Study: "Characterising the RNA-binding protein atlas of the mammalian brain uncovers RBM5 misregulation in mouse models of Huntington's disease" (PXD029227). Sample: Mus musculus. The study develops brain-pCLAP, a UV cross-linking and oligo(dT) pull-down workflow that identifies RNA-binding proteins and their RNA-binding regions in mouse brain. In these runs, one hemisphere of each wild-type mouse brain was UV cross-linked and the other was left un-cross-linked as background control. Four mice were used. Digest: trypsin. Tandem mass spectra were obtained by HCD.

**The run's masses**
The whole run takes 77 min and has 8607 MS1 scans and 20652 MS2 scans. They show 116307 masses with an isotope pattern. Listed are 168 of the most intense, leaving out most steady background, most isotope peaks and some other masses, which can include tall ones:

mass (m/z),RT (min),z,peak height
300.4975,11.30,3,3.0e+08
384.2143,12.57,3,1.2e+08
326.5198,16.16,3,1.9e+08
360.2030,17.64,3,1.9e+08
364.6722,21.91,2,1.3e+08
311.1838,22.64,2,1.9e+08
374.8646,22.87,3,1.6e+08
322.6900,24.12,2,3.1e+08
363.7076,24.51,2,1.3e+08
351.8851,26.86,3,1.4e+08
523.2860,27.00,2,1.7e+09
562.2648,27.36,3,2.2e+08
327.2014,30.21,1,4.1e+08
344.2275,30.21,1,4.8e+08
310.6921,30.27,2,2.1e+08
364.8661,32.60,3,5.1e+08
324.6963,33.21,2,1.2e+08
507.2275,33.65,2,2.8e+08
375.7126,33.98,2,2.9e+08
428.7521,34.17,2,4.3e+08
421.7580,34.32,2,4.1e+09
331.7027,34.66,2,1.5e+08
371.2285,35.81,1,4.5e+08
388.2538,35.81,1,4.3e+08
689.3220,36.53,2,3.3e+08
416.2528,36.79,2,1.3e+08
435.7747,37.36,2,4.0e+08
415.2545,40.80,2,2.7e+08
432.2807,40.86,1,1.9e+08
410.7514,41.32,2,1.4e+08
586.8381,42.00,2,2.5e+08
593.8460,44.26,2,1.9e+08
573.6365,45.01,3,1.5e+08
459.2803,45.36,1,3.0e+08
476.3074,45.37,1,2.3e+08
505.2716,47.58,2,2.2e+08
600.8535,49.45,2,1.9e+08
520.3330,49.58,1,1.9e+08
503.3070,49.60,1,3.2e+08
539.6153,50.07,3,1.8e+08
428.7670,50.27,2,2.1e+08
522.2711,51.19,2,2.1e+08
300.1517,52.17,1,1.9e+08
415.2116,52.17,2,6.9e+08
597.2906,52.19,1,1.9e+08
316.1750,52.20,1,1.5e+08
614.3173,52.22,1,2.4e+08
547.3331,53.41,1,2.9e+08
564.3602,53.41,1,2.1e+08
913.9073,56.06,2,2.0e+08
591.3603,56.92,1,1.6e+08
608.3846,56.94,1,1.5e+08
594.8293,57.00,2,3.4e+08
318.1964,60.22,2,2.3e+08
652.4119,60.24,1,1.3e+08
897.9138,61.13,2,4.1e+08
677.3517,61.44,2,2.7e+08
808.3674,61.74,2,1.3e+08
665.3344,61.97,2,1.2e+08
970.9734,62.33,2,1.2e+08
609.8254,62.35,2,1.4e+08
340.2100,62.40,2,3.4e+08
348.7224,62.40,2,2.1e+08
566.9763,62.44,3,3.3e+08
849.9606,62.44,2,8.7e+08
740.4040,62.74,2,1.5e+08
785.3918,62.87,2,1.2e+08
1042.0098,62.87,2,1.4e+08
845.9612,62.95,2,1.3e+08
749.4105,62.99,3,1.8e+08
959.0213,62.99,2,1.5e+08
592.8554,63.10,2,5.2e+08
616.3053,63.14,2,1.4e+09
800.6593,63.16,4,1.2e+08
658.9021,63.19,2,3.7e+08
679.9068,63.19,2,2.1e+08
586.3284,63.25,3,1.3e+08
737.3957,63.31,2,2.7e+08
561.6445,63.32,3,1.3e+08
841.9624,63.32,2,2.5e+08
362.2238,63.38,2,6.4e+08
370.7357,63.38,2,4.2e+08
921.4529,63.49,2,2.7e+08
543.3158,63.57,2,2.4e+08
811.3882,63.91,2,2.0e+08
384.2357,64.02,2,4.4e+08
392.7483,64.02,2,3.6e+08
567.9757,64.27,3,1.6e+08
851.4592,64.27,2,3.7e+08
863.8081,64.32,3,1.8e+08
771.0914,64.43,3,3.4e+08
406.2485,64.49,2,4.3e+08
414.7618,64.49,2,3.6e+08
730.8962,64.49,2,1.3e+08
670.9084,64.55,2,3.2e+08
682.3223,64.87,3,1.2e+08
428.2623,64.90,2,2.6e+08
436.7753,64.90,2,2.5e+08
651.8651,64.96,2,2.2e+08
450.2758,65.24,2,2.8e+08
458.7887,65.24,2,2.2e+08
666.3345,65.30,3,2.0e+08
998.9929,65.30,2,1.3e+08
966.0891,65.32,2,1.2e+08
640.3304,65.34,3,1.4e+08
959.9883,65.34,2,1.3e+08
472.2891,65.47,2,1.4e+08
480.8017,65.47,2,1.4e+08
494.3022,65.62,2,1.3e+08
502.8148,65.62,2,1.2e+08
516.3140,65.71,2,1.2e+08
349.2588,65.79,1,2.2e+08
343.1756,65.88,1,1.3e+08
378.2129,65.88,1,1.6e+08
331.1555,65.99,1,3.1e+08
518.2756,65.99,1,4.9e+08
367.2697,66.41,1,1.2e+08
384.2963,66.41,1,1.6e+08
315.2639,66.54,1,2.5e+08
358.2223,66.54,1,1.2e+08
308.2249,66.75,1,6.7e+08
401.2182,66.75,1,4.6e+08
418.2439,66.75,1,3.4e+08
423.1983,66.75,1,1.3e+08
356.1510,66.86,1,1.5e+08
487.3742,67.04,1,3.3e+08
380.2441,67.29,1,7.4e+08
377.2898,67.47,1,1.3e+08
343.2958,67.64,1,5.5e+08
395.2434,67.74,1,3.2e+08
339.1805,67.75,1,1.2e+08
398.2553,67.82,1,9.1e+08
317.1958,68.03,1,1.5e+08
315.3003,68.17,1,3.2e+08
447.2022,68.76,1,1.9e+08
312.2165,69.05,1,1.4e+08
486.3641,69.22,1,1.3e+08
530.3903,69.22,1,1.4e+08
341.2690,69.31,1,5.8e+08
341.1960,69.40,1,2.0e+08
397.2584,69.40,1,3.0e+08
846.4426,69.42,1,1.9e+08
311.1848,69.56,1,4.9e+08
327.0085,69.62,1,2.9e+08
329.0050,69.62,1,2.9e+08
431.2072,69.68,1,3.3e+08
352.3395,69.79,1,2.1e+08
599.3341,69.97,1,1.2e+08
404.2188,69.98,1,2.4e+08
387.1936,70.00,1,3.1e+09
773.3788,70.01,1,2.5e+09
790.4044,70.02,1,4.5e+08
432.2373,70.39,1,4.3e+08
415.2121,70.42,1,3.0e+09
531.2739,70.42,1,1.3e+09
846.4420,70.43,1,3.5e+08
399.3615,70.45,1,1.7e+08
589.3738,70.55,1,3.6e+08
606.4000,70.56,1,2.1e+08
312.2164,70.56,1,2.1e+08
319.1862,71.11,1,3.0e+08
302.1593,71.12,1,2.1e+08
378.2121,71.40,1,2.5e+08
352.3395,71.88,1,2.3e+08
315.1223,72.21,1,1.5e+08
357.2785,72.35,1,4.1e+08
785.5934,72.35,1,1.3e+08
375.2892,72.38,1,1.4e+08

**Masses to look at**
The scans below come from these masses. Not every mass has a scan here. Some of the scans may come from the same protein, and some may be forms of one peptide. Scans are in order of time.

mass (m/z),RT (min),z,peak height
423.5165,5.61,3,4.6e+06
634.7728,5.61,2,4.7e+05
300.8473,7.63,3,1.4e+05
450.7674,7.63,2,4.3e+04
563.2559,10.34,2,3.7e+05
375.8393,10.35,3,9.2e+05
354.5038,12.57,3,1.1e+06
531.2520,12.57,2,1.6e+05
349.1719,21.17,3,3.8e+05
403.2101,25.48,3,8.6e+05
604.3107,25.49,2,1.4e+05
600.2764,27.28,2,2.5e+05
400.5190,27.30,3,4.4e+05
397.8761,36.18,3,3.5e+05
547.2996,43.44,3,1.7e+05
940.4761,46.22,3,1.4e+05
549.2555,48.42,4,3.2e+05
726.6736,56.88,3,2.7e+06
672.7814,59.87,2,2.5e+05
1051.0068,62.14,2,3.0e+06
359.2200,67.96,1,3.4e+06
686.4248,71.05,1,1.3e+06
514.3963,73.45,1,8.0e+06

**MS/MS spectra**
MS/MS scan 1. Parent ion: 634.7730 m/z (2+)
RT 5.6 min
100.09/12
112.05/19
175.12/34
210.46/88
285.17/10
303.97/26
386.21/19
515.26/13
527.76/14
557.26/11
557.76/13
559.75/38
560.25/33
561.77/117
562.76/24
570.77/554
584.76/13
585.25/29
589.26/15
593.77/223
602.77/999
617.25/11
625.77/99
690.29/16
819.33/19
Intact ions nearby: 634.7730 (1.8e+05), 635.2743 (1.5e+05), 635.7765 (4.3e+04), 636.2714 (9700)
What each peak is:
175.12	y1
285.17	b2
386.21	a3
515.26	y4-CH4SO
602.77	parent-CH4SO++
625.77	parent-H2O++
690.29	b5
819.33	b6
Matches:
- QREM(ox)EEQM(ox)R 90%

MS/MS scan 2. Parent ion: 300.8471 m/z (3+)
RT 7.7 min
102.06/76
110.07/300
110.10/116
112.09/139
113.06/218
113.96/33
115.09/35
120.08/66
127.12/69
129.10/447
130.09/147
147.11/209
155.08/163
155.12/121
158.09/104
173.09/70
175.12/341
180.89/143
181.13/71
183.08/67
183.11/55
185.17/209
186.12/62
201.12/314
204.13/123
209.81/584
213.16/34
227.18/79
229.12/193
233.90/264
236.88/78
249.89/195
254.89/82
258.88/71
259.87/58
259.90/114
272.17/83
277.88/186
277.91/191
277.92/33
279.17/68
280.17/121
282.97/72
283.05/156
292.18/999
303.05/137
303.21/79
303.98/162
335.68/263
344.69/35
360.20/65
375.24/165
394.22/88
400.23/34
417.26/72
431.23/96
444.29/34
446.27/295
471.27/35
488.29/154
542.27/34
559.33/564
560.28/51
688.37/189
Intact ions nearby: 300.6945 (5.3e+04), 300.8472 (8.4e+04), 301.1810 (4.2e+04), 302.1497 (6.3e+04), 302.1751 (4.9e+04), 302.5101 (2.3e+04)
What each peak is:
102.06	immonium E
112.09	immonium R-NH3
129.10	y1-H2O
130.09	y1-NH3
147.11	y1
185.17	a2
213.16	b2
280.17	y5++
303.21	y2
335.68	y6-H2O++
344.69	y6++
394.22	y7++
400.23	y3-NH3
417.26	y3
471.27	y4-NH3
488.29	y4
559.33	y5
688.37	y6
Matches:
- IVEAANRK 99%

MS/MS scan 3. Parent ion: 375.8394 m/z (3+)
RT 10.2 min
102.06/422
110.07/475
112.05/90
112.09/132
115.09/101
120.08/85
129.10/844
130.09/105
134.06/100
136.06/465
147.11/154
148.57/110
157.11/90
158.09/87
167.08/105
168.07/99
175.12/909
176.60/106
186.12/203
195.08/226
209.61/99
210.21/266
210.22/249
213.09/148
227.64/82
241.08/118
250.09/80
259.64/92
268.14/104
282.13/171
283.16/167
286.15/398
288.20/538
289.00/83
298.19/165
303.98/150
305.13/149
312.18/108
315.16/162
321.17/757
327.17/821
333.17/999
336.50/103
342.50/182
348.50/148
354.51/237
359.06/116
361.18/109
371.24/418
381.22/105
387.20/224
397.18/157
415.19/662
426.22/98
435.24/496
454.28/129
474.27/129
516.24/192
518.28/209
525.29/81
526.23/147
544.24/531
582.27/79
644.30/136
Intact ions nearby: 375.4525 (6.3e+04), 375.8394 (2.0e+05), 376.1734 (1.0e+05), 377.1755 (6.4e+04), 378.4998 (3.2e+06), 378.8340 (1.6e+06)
What each peak is:
102.06	immonium E
112.09	immonium R-NH3
157.11	y1-H2O
158.09	y1-NH3
175.12	y1
209.61	y3-NH3++
268.14	b2-H2O
286.15	b2
288.20	y2
354.51	parent-CH4SO+++
371.24	y3-CH4SO
387.20	a3
397.18	b3-H2O
415.19	b3
435.24	y3
516.24	a4
518.28	y4-CH4SO
526.23	b4-H2O
544.24	b4
582.27	y4
Matches:
- REEEM(ox)M(ox)IR 99%

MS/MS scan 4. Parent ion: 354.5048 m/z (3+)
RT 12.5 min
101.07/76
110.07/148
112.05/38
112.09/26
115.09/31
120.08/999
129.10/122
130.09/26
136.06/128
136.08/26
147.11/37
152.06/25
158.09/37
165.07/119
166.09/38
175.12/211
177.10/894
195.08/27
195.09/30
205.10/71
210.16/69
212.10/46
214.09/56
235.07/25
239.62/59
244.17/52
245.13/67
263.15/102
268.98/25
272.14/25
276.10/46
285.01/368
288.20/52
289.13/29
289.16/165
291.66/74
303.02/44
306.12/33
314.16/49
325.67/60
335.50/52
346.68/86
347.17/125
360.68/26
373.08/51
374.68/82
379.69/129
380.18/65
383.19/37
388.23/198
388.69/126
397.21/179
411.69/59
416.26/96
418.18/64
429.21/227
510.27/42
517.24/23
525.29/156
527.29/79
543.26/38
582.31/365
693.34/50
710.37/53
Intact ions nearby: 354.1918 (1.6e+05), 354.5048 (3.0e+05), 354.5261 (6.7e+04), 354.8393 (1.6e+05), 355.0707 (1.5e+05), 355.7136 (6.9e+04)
What each peak is:
101.07	immonium Q
110.07	immonium H
112.09	immonium R-NH3
120.08	immonium F
158.09	y1-NH3
175.12	y1
177.10	a2
195.09	internal GH
205.10	b2
263.15	y4++
272.14	y2-NH3
276.10	internal M(ox)Q
289.16	y2
291.66	y5++
335.50	y8+++
347.17	y6-NH3++
388.23	y3
397.21	y7-CH4SO++
429.21	y7++
525.29	y4
582.31	y5
693.34	y6-NH3
710.37	y6
Matches:
- GFM(ox)QGHVNR 99%

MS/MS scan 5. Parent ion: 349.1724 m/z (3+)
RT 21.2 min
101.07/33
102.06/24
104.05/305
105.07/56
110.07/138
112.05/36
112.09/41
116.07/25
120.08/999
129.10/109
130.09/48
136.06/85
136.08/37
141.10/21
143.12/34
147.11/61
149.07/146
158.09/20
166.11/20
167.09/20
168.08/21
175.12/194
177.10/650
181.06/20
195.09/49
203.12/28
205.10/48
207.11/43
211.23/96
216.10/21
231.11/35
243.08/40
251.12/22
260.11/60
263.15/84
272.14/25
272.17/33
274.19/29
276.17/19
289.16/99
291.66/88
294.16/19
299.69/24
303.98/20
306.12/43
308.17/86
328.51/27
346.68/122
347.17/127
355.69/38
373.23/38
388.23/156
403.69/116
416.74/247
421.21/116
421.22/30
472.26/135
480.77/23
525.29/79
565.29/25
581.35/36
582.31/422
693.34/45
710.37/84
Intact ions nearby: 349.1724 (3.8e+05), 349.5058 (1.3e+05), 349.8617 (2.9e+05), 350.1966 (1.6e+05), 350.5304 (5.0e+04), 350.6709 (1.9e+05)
Against scan 4, this peptide measures about 16.00 Da lighter. Recurring here: that scan's y1, y2, y3, y4, y4++, y5, y5++ and y6. Shifted by that mass, divided by the ion's charge: that scan's y7++ to 421.21.
What each peak is:
101.07	immonium Q
104.05	immonium M
110.07	immonium H
112.09	immonium R-NH3
120.08	immonium F
158.09	y1-NH3
167.09	internal GH-CO
175.12	y1
177.10	a2
195.09	internal GH
205.10	b2
260.11	internal MQ
263.15	y4++
272.14	y2-NH3
289.16	y2
291.66	y5++
294.16	internal GHV
347.17	y6-NH3++
355.69	y6++
388.23	y3
421.21	y7++
525.29	y4
565.29	y5-NH3
582.31	y5
693.34	y6-NH3
710.37	y6
Matches:
- GFMQGHVNR 99%

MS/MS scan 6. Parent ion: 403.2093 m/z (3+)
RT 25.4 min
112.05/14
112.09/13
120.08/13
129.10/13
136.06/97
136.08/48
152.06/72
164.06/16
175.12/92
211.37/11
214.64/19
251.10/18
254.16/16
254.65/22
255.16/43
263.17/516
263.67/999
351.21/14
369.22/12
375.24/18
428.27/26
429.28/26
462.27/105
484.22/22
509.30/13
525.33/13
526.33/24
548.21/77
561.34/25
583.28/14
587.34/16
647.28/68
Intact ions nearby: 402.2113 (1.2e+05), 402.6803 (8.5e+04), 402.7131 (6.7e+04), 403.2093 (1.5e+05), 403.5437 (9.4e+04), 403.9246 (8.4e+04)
What each peak is:
112.09	immonium R-NH3
175.12	y1
375.24	y3
462.27	y4
484.22	b4-CH4SO
548.21	b4
561.34	y5
583.28	b5-CH4SO
647.28	b5
Matches:
- M(ox)REDVVSSIR 99%

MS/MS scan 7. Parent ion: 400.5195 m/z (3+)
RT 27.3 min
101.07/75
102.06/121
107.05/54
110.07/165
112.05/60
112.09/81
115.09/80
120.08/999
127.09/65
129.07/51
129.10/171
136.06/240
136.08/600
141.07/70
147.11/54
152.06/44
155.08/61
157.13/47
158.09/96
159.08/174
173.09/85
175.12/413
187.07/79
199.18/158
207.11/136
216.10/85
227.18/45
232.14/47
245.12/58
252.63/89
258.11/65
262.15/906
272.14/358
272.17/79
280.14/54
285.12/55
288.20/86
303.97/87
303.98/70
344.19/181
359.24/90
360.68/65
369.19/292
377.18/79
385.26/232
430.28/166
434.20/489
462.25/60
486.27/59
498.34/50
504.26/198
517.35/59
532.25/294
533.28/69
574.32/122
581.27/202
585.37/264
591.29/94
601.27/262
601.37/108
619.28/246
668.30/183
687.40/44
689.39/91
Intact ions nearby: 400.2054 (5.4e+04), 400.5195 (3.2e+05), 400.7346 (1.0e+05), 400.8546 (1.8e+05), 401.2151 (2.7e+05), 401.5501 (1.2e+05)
What each peak is:
112.09	immonium R-NH3
120.08	immonium F
136.08	immonium Y
158.09	y1-NH3
175.12	y1
245.12	y2-NH3
262.15	y2
272.14	b2
369.19	b3
377.18	y3
434.20	y4
504.26	a4
532.25	b4
581.27	y5
591.29	a5
601.27	b5-H2O
619.28	b5
668.30	y6
Matches:
- RDPYSFGDSR 99%

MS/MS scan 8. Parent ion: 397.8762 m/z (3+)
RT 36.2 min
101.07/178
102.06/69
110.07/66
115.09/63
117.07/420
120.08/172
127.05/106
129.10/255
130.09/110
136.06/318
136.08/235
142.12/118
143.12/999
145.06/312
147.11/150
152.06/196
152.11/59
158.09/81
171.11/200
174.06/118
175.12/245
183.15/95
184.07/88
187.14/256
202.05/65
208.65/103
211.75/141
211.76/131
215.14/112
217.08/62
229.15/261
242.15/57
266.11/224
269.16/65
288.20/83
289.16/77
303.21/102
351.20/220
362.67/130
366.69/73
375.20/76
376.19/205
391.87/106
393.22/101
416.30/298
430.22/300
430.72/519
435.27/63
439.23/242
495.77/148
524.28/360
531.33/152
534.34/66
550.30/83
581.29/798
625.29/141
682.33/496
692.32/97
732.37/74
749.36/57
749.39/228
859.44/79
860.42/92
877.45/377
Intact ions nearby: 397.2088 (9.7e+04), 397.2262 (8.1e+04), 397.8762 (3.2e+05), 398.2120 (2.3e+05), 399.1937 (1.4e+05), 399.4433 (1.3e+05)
What each peak is:
101.07	immonium Q
117.07	a2
127.05	b2-H2O
129.10	y1-H2O
130.09	y1-NH3
145.06	b2
147.11	y1
184.07	b3-H2O
208.65	y3++
303.21	y2
366.69	y5-NH3++
375.20	y5++
391.87	parent-H2O+++
416.30	y3
430.22	y6-H2O++
430.72	y6-NH3++
439.23	y6++
495.77	y7++
524.28	y8++
531.33	y4
732.37	y5-NH3
749.39	y5
859.44	y6-H2O
860.42	y6-NH3
877.45	y6
Matches:
- GSGIQW(diox)DLRK 90%

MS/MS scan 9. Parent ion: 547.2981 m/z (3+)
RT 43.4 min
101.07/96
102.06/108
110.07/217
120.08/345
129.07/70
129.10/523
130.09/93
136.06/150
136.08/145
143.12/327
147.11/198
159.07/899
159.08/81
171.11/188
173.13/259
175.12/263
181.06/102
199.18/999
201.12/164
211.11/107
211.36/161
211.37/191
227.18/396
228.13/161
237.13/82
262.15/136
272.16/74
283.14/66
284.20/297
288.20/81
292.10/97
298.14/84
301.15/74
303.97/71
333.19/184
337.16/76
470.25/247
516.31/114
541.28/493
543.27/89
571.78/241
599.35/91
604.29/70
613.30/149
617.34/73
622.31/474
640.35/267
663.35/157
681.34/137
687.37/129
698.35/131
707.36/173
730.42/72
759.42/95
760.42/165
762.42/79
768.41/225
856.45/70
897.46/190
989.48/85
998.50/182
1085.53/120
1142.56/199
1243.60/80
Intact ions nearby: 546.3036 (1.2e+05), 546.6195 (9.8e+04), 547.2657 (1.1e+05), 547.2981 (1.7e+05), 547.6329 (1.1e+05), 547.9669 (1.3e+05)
What each peak is:
101.07	immonium Q
102.06	immonium E
110.07	immonium H
143.12	internal LG-CO
159.08	internal TG
171.11	internal LG
175.12	y1
199.18	a2
227.18	b2
228.13	internal QV
262.15	y2
272.16	internal GLT
284.20	b3
333.19	y3
470.25	y4
541.28	y5
543.27	y10++
571.78	y11++
613.30	y12-H2O++
622.31	y12++
640.35	y6
698.35	y14-H2O++
707.36	y14++
768.41	y7
897.46	y8
998.50	y9
1085.53	y10
1142.56	y11
1243.60	y12
Matches:
- LLGLTGSTEQVAHASR 99%

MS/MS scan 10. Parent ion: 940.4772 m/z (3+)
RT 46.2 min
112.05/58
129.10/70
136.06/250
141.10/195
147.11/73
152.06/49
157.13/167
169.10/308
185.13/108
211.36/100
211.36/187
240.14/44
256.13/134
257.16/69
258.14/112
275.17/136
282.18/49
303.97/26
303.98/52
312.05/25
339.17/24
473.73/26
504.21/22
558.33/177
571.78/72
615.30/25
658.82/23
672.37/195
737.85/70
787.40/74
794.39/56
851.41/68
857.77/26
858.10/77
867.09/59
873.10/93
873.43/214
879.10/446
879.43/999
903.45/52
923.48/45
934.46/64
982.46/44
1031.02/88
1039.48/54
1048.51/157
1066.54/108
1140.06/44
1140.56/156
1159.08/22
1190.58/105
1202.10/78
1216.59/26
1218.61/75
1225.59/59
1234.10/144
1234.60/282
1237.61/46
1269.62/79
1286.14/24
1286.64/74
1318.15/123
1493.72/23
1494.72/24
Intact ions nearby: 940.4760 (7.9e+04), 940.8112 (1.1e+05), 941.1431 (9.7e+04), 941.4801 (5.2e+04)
What each peak is:
129.10	y1-H2O
147.11	y1
157.13	a2
185.13	b2
240.14	internal APA
256.13	internal PAS
257.16	y2-H2O
258.14	y2-NH3
275.17	y2
282.18	b3
504.21	internal PASTM(ox)
558.33	y5
672.37	y6
787.40	y7
879.10	y25+++
879.43	y25+++ iso1
923.48	y17++
934.46	y8
1031.02	y19++
1048.51	y9
1066.54	y20++
1140.06	y21++
1190.58	y22++
1202.10	y23-CH4SO++
1218.61	y11
1225.59	y23-NH3++
1234.10	y23++
1234.60	y23++ iso1
1237.61	y24-CH4SO++
1269.62	y24++
1286.14	y25-CH4SO++
1318.15	y25++
1493.72	y14
1494.72	y14 iso1
Matches:
- LAPASTM(ox)ASQRPVSSTGINFDNPSVQK 99%

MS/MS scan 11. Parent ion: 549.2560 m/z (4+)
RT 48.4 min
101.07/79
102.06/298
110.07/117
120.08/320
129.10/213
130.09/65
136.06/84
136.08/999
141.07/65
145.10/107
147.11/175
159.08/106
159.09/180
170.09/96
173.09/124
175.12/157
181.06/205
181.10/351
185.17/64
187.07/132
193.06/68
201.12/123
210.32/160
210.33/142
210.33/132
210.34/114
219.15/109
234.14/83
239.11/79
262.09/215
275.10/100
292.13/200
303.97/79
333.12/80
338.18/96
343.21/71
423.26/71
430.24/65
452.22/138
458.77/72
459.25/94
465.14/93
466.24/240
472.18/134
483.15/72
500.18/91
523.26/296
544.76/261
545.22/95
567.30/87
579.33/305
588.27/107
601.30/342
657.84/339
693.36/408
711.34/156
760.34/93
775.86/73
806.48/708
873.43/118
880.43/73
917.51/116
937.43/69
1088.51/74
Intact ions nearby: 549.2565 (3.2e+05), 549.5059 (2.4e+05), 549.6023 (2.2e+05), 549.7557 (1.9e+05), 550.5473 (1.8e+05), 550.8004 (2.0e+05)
What each peak is:
102.06	immonium E
110.07	immonium H
120.08	immonium F
129.10	y1-H2O
130.09	y1-NH3
145.10	a2
147.11	y1
173.09	b2
234.14	y2
338.18	y7-H2O++
452.22	y4
459.25	y5-CH4SO
523.26	y5
545.22	b6
588.27	y11++
693.36	y7
711.34	y13++
775.86	y14++
873.43	y9-CH4SO
937.43	y9
Matches:
- ATGEADVEFVTHEDAVAAM(ox)SK 99%

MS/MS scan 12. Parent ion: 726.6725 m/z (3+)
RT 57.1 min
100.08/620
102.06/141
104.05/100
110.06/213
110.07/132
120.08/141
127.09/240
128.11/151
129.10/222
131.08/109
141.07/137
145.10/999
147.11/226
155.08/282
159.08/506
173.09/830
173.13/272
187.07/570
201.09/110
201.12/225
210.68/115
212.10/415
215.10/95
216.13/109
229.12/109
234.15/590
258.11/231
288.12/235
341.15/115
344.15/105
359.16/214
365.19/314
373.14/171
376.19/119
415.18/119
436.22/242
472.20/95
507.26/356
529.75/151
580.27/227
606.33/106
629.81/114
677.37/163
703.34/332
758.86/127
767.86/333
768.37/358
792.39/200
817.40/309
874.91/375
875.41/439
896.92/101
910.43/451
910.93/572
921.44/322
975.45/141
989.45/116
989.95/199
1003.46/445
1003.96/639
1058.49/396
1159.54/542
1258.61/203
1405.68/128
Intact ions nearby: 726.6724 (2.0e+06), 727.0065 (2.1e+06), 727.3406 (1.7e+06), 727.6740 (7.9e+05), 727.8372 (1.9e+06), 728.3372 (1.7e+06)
Relative to scan 11, this peptide measures about 16.00 Da lighter. The peaks in common include scan 11's b2, y1 and y2. Moved by the same mass, divided by the ion's charge: that scan's y4 to 436.22, y5 to 507.26, y7 to 677.37, y9 to 921.44, y11++ to 580.27.
What each peak is:
102.06	immonium E
104.05	immonium M
110.07	immonium H
120.08	immonium F
129.10	y1-H2O
131.08	internal TG-CO
141.07	internal TG-H2O
145.10	a2
147.11	y1
155.08	b2-H2O
159.08	internal TG
173.09	b2
173.13	internal VT-CO
187.07	internal GE
201.09	internal EA
201.12	internal VT
212.10	b3-H2O
215.10	internal DV
216.13	y2-H2O
229.12	internal VE
234.15	y2
258.11	internal GEA
288.12	internal TGE
341.15	b4-H2O
344.15	internal DVE
359.16	b4
365.19	y3
373.14	internal GEAD
376.19	internal VEF
415.18	internal EADV
436.22	y4
507.26	y5
529.75	y10++
580.27	y11++
606.33	y6
629.81	y12++
677.37	y7
703.34	y13++
758.86	y14-H2O++
767.86	y14++
768.37	y14++ iso1
792.39	y8
817.40	y15++
874.91	y16++
875.41	y16++ iso1
910.43	y17++
910.93	y17++ iso1
921.44	y9
1003.46	y19++
1003.96	y19++ iso1
1058.49	y10
1159.54	y11
1258.61	y12
1405.68	y13
Matches:
- ATGEADVEFVTHEDAVAAMSK 99%

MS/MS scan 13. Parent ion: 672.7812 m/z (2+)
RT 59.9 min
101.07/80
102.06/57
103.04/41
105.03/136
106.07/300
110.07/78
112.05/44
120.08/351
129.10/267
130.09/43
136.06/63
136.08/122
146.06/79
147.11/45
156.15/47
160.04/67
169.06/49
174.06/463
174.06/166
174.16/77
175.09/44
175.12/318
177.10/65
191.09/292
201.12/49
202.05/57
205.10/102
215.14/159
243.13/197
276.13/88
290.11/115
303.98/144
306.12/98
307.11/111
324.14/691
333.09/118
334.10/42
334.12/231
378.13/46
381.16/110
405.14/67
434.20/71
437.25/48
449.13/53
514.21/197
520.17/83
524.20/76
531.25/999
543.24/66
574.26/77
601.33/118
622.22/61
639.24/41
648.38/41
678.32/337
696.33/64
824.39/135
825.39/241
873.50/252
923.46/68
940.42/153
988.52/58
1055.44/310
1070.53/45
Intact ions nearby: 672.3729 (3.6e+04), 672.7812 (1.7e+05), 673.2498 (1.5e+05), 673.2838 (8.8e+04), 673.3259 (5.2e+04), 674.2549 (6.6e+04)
What each peak is:
120.08	immonium F
175.12	y1
290.11	b2
378.13	internal DDF
405.14	b3
434.20	y4
449.13	internal W(diox)DD
520.17	b4
531.25	y5
678.32	y6
825.39	y7
940.42	y8
1055.44	y9
Matches:
- AW(diox)DDFFPGSDR 90%

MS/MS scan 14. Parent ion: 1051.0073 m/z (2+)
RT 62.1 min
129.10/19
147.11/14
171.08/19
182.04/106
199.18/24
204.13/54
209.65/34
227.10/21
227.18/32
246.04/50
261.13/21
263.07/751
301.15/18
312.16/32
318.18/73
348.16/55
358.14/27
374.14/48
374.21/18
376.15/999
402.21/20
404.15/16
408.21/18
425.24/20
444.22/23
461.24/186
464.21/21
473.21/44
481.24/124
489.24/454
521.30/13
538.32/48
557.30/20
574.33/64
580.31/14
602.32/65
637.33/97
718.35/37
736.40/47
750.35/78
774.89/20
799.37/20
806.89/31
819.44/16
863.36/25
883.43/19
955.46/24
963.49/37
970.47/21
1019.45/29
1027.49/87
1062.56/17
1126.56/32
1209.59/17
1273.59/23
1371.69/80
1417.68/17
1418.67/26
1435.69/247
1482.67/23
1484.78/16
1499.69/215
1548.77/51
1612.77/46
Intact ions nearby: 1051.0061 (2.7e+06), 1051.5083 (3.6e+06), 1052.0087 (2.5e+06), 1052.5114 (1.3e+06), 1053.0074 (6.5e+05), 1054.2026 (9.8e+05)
What each peak is:
129.10	y1-H2O
147.11	y1
199.18	internal II-CO
204.13	y2
227.10	internal PE
227.18	internal II
261.13	internal M(ox)I
263.07	b2
301.15	y3-NH3
312.16	b3-CH4SO
318.18	y3
348.16	a3
358.14	b3-H2O
374.21	internal M(ox)II
376.15	b3
425.24	b4-CH4SO
461.24	a4
464.21	y4-NH3
481.24	y4
489.24	b4
538.32	b5-CH4SO
574.33	a5
580.31	y5
602.32	b5
637.33	y6
736.40	y7
750.35	y14++
806.89	y15++
1273.59	y12
1482.67	y14-NH3
1499.69	y14
1612.77	y15
Matches:
- DM(ox)IILPEM(diox)VGSMVGVYNGK 60%
- DM(ox)IILPEMVGSM(diox)VGVYNGK 25%
Too few site-determining ions to place the modification firmly.

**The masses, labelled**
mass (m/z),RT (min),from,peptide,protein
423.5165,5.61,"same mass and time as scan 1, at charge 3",QREM(ox)EEQM(ox)R,Sfpq
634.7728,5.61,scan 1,QREM(ox)EEQM(ox)R,Sfpq
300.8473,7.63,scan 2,IVEAANRK,Ndufaf2
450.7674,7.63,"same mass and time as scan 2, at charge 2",IVEAANRK,Ndufaf2
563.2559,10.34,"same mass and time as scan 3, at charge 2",REEEM(ox)M(ox)IR,Sfpq
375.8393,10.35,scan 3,REEEM(ox)M(ox)IR,Sfpq
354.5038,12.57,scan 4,GFM(ox)QGHVNR,Dhx36
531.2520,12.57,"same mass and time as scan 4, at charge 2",GFM(ox)QGHVNR,Dhx36
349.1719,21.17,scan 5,GFMQGHVNR,Dhx36
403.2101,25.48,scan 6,M(ox)REDVVSSIR,Tomm5
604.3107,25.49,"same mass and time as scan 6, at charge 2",M(ox)REDVVSSIR,Tomm5
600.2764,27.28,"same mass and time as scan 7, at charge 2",RDPYSFGDSR,Ncoa5
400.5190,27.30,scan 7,RDPYSFGDSR,Ncoa5
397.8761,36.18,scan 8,GSGIQW(diox)DLRK,Ndufs2
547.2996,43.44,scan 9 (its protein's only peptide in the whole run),LLGLTGSTEQVAHASR,Sco2 (rests on one peptide)
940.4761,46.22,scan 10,LAPASTM(ox)ASQRPVSSTGINFDNPSVQK,Ncoa5
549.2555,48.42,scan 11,ATGEADVEFVTHEDAVAAM(ox)SK,Hnrnph3
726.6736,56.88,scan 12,ATGEADVEFVTHEDAVAAMSK,Hnrnph3
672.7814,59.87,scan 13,AW(diox)DDFFPGSDR,Arl6ip5
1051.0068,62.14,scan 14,DM(ox)IILPEM(diox)VGSMVGVYNGK (site uncertain),Rps15
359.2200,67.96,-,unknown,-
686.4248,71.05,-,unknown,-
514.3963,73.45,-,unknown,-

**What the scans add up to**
- Scans 1 and 3: 2 peptides of Splicing factor, proline- and glutamine-rich (Sfpq, Q8VIJ6). These scans cover residues 566-582 of its 699 residues.
- Scans 7 and 10: 2 peptides of Nuclear receptor coactivator 5 (Ncoa5, Q91W39). These scans cover residues 13-22 and 516-542 of its 579 residues.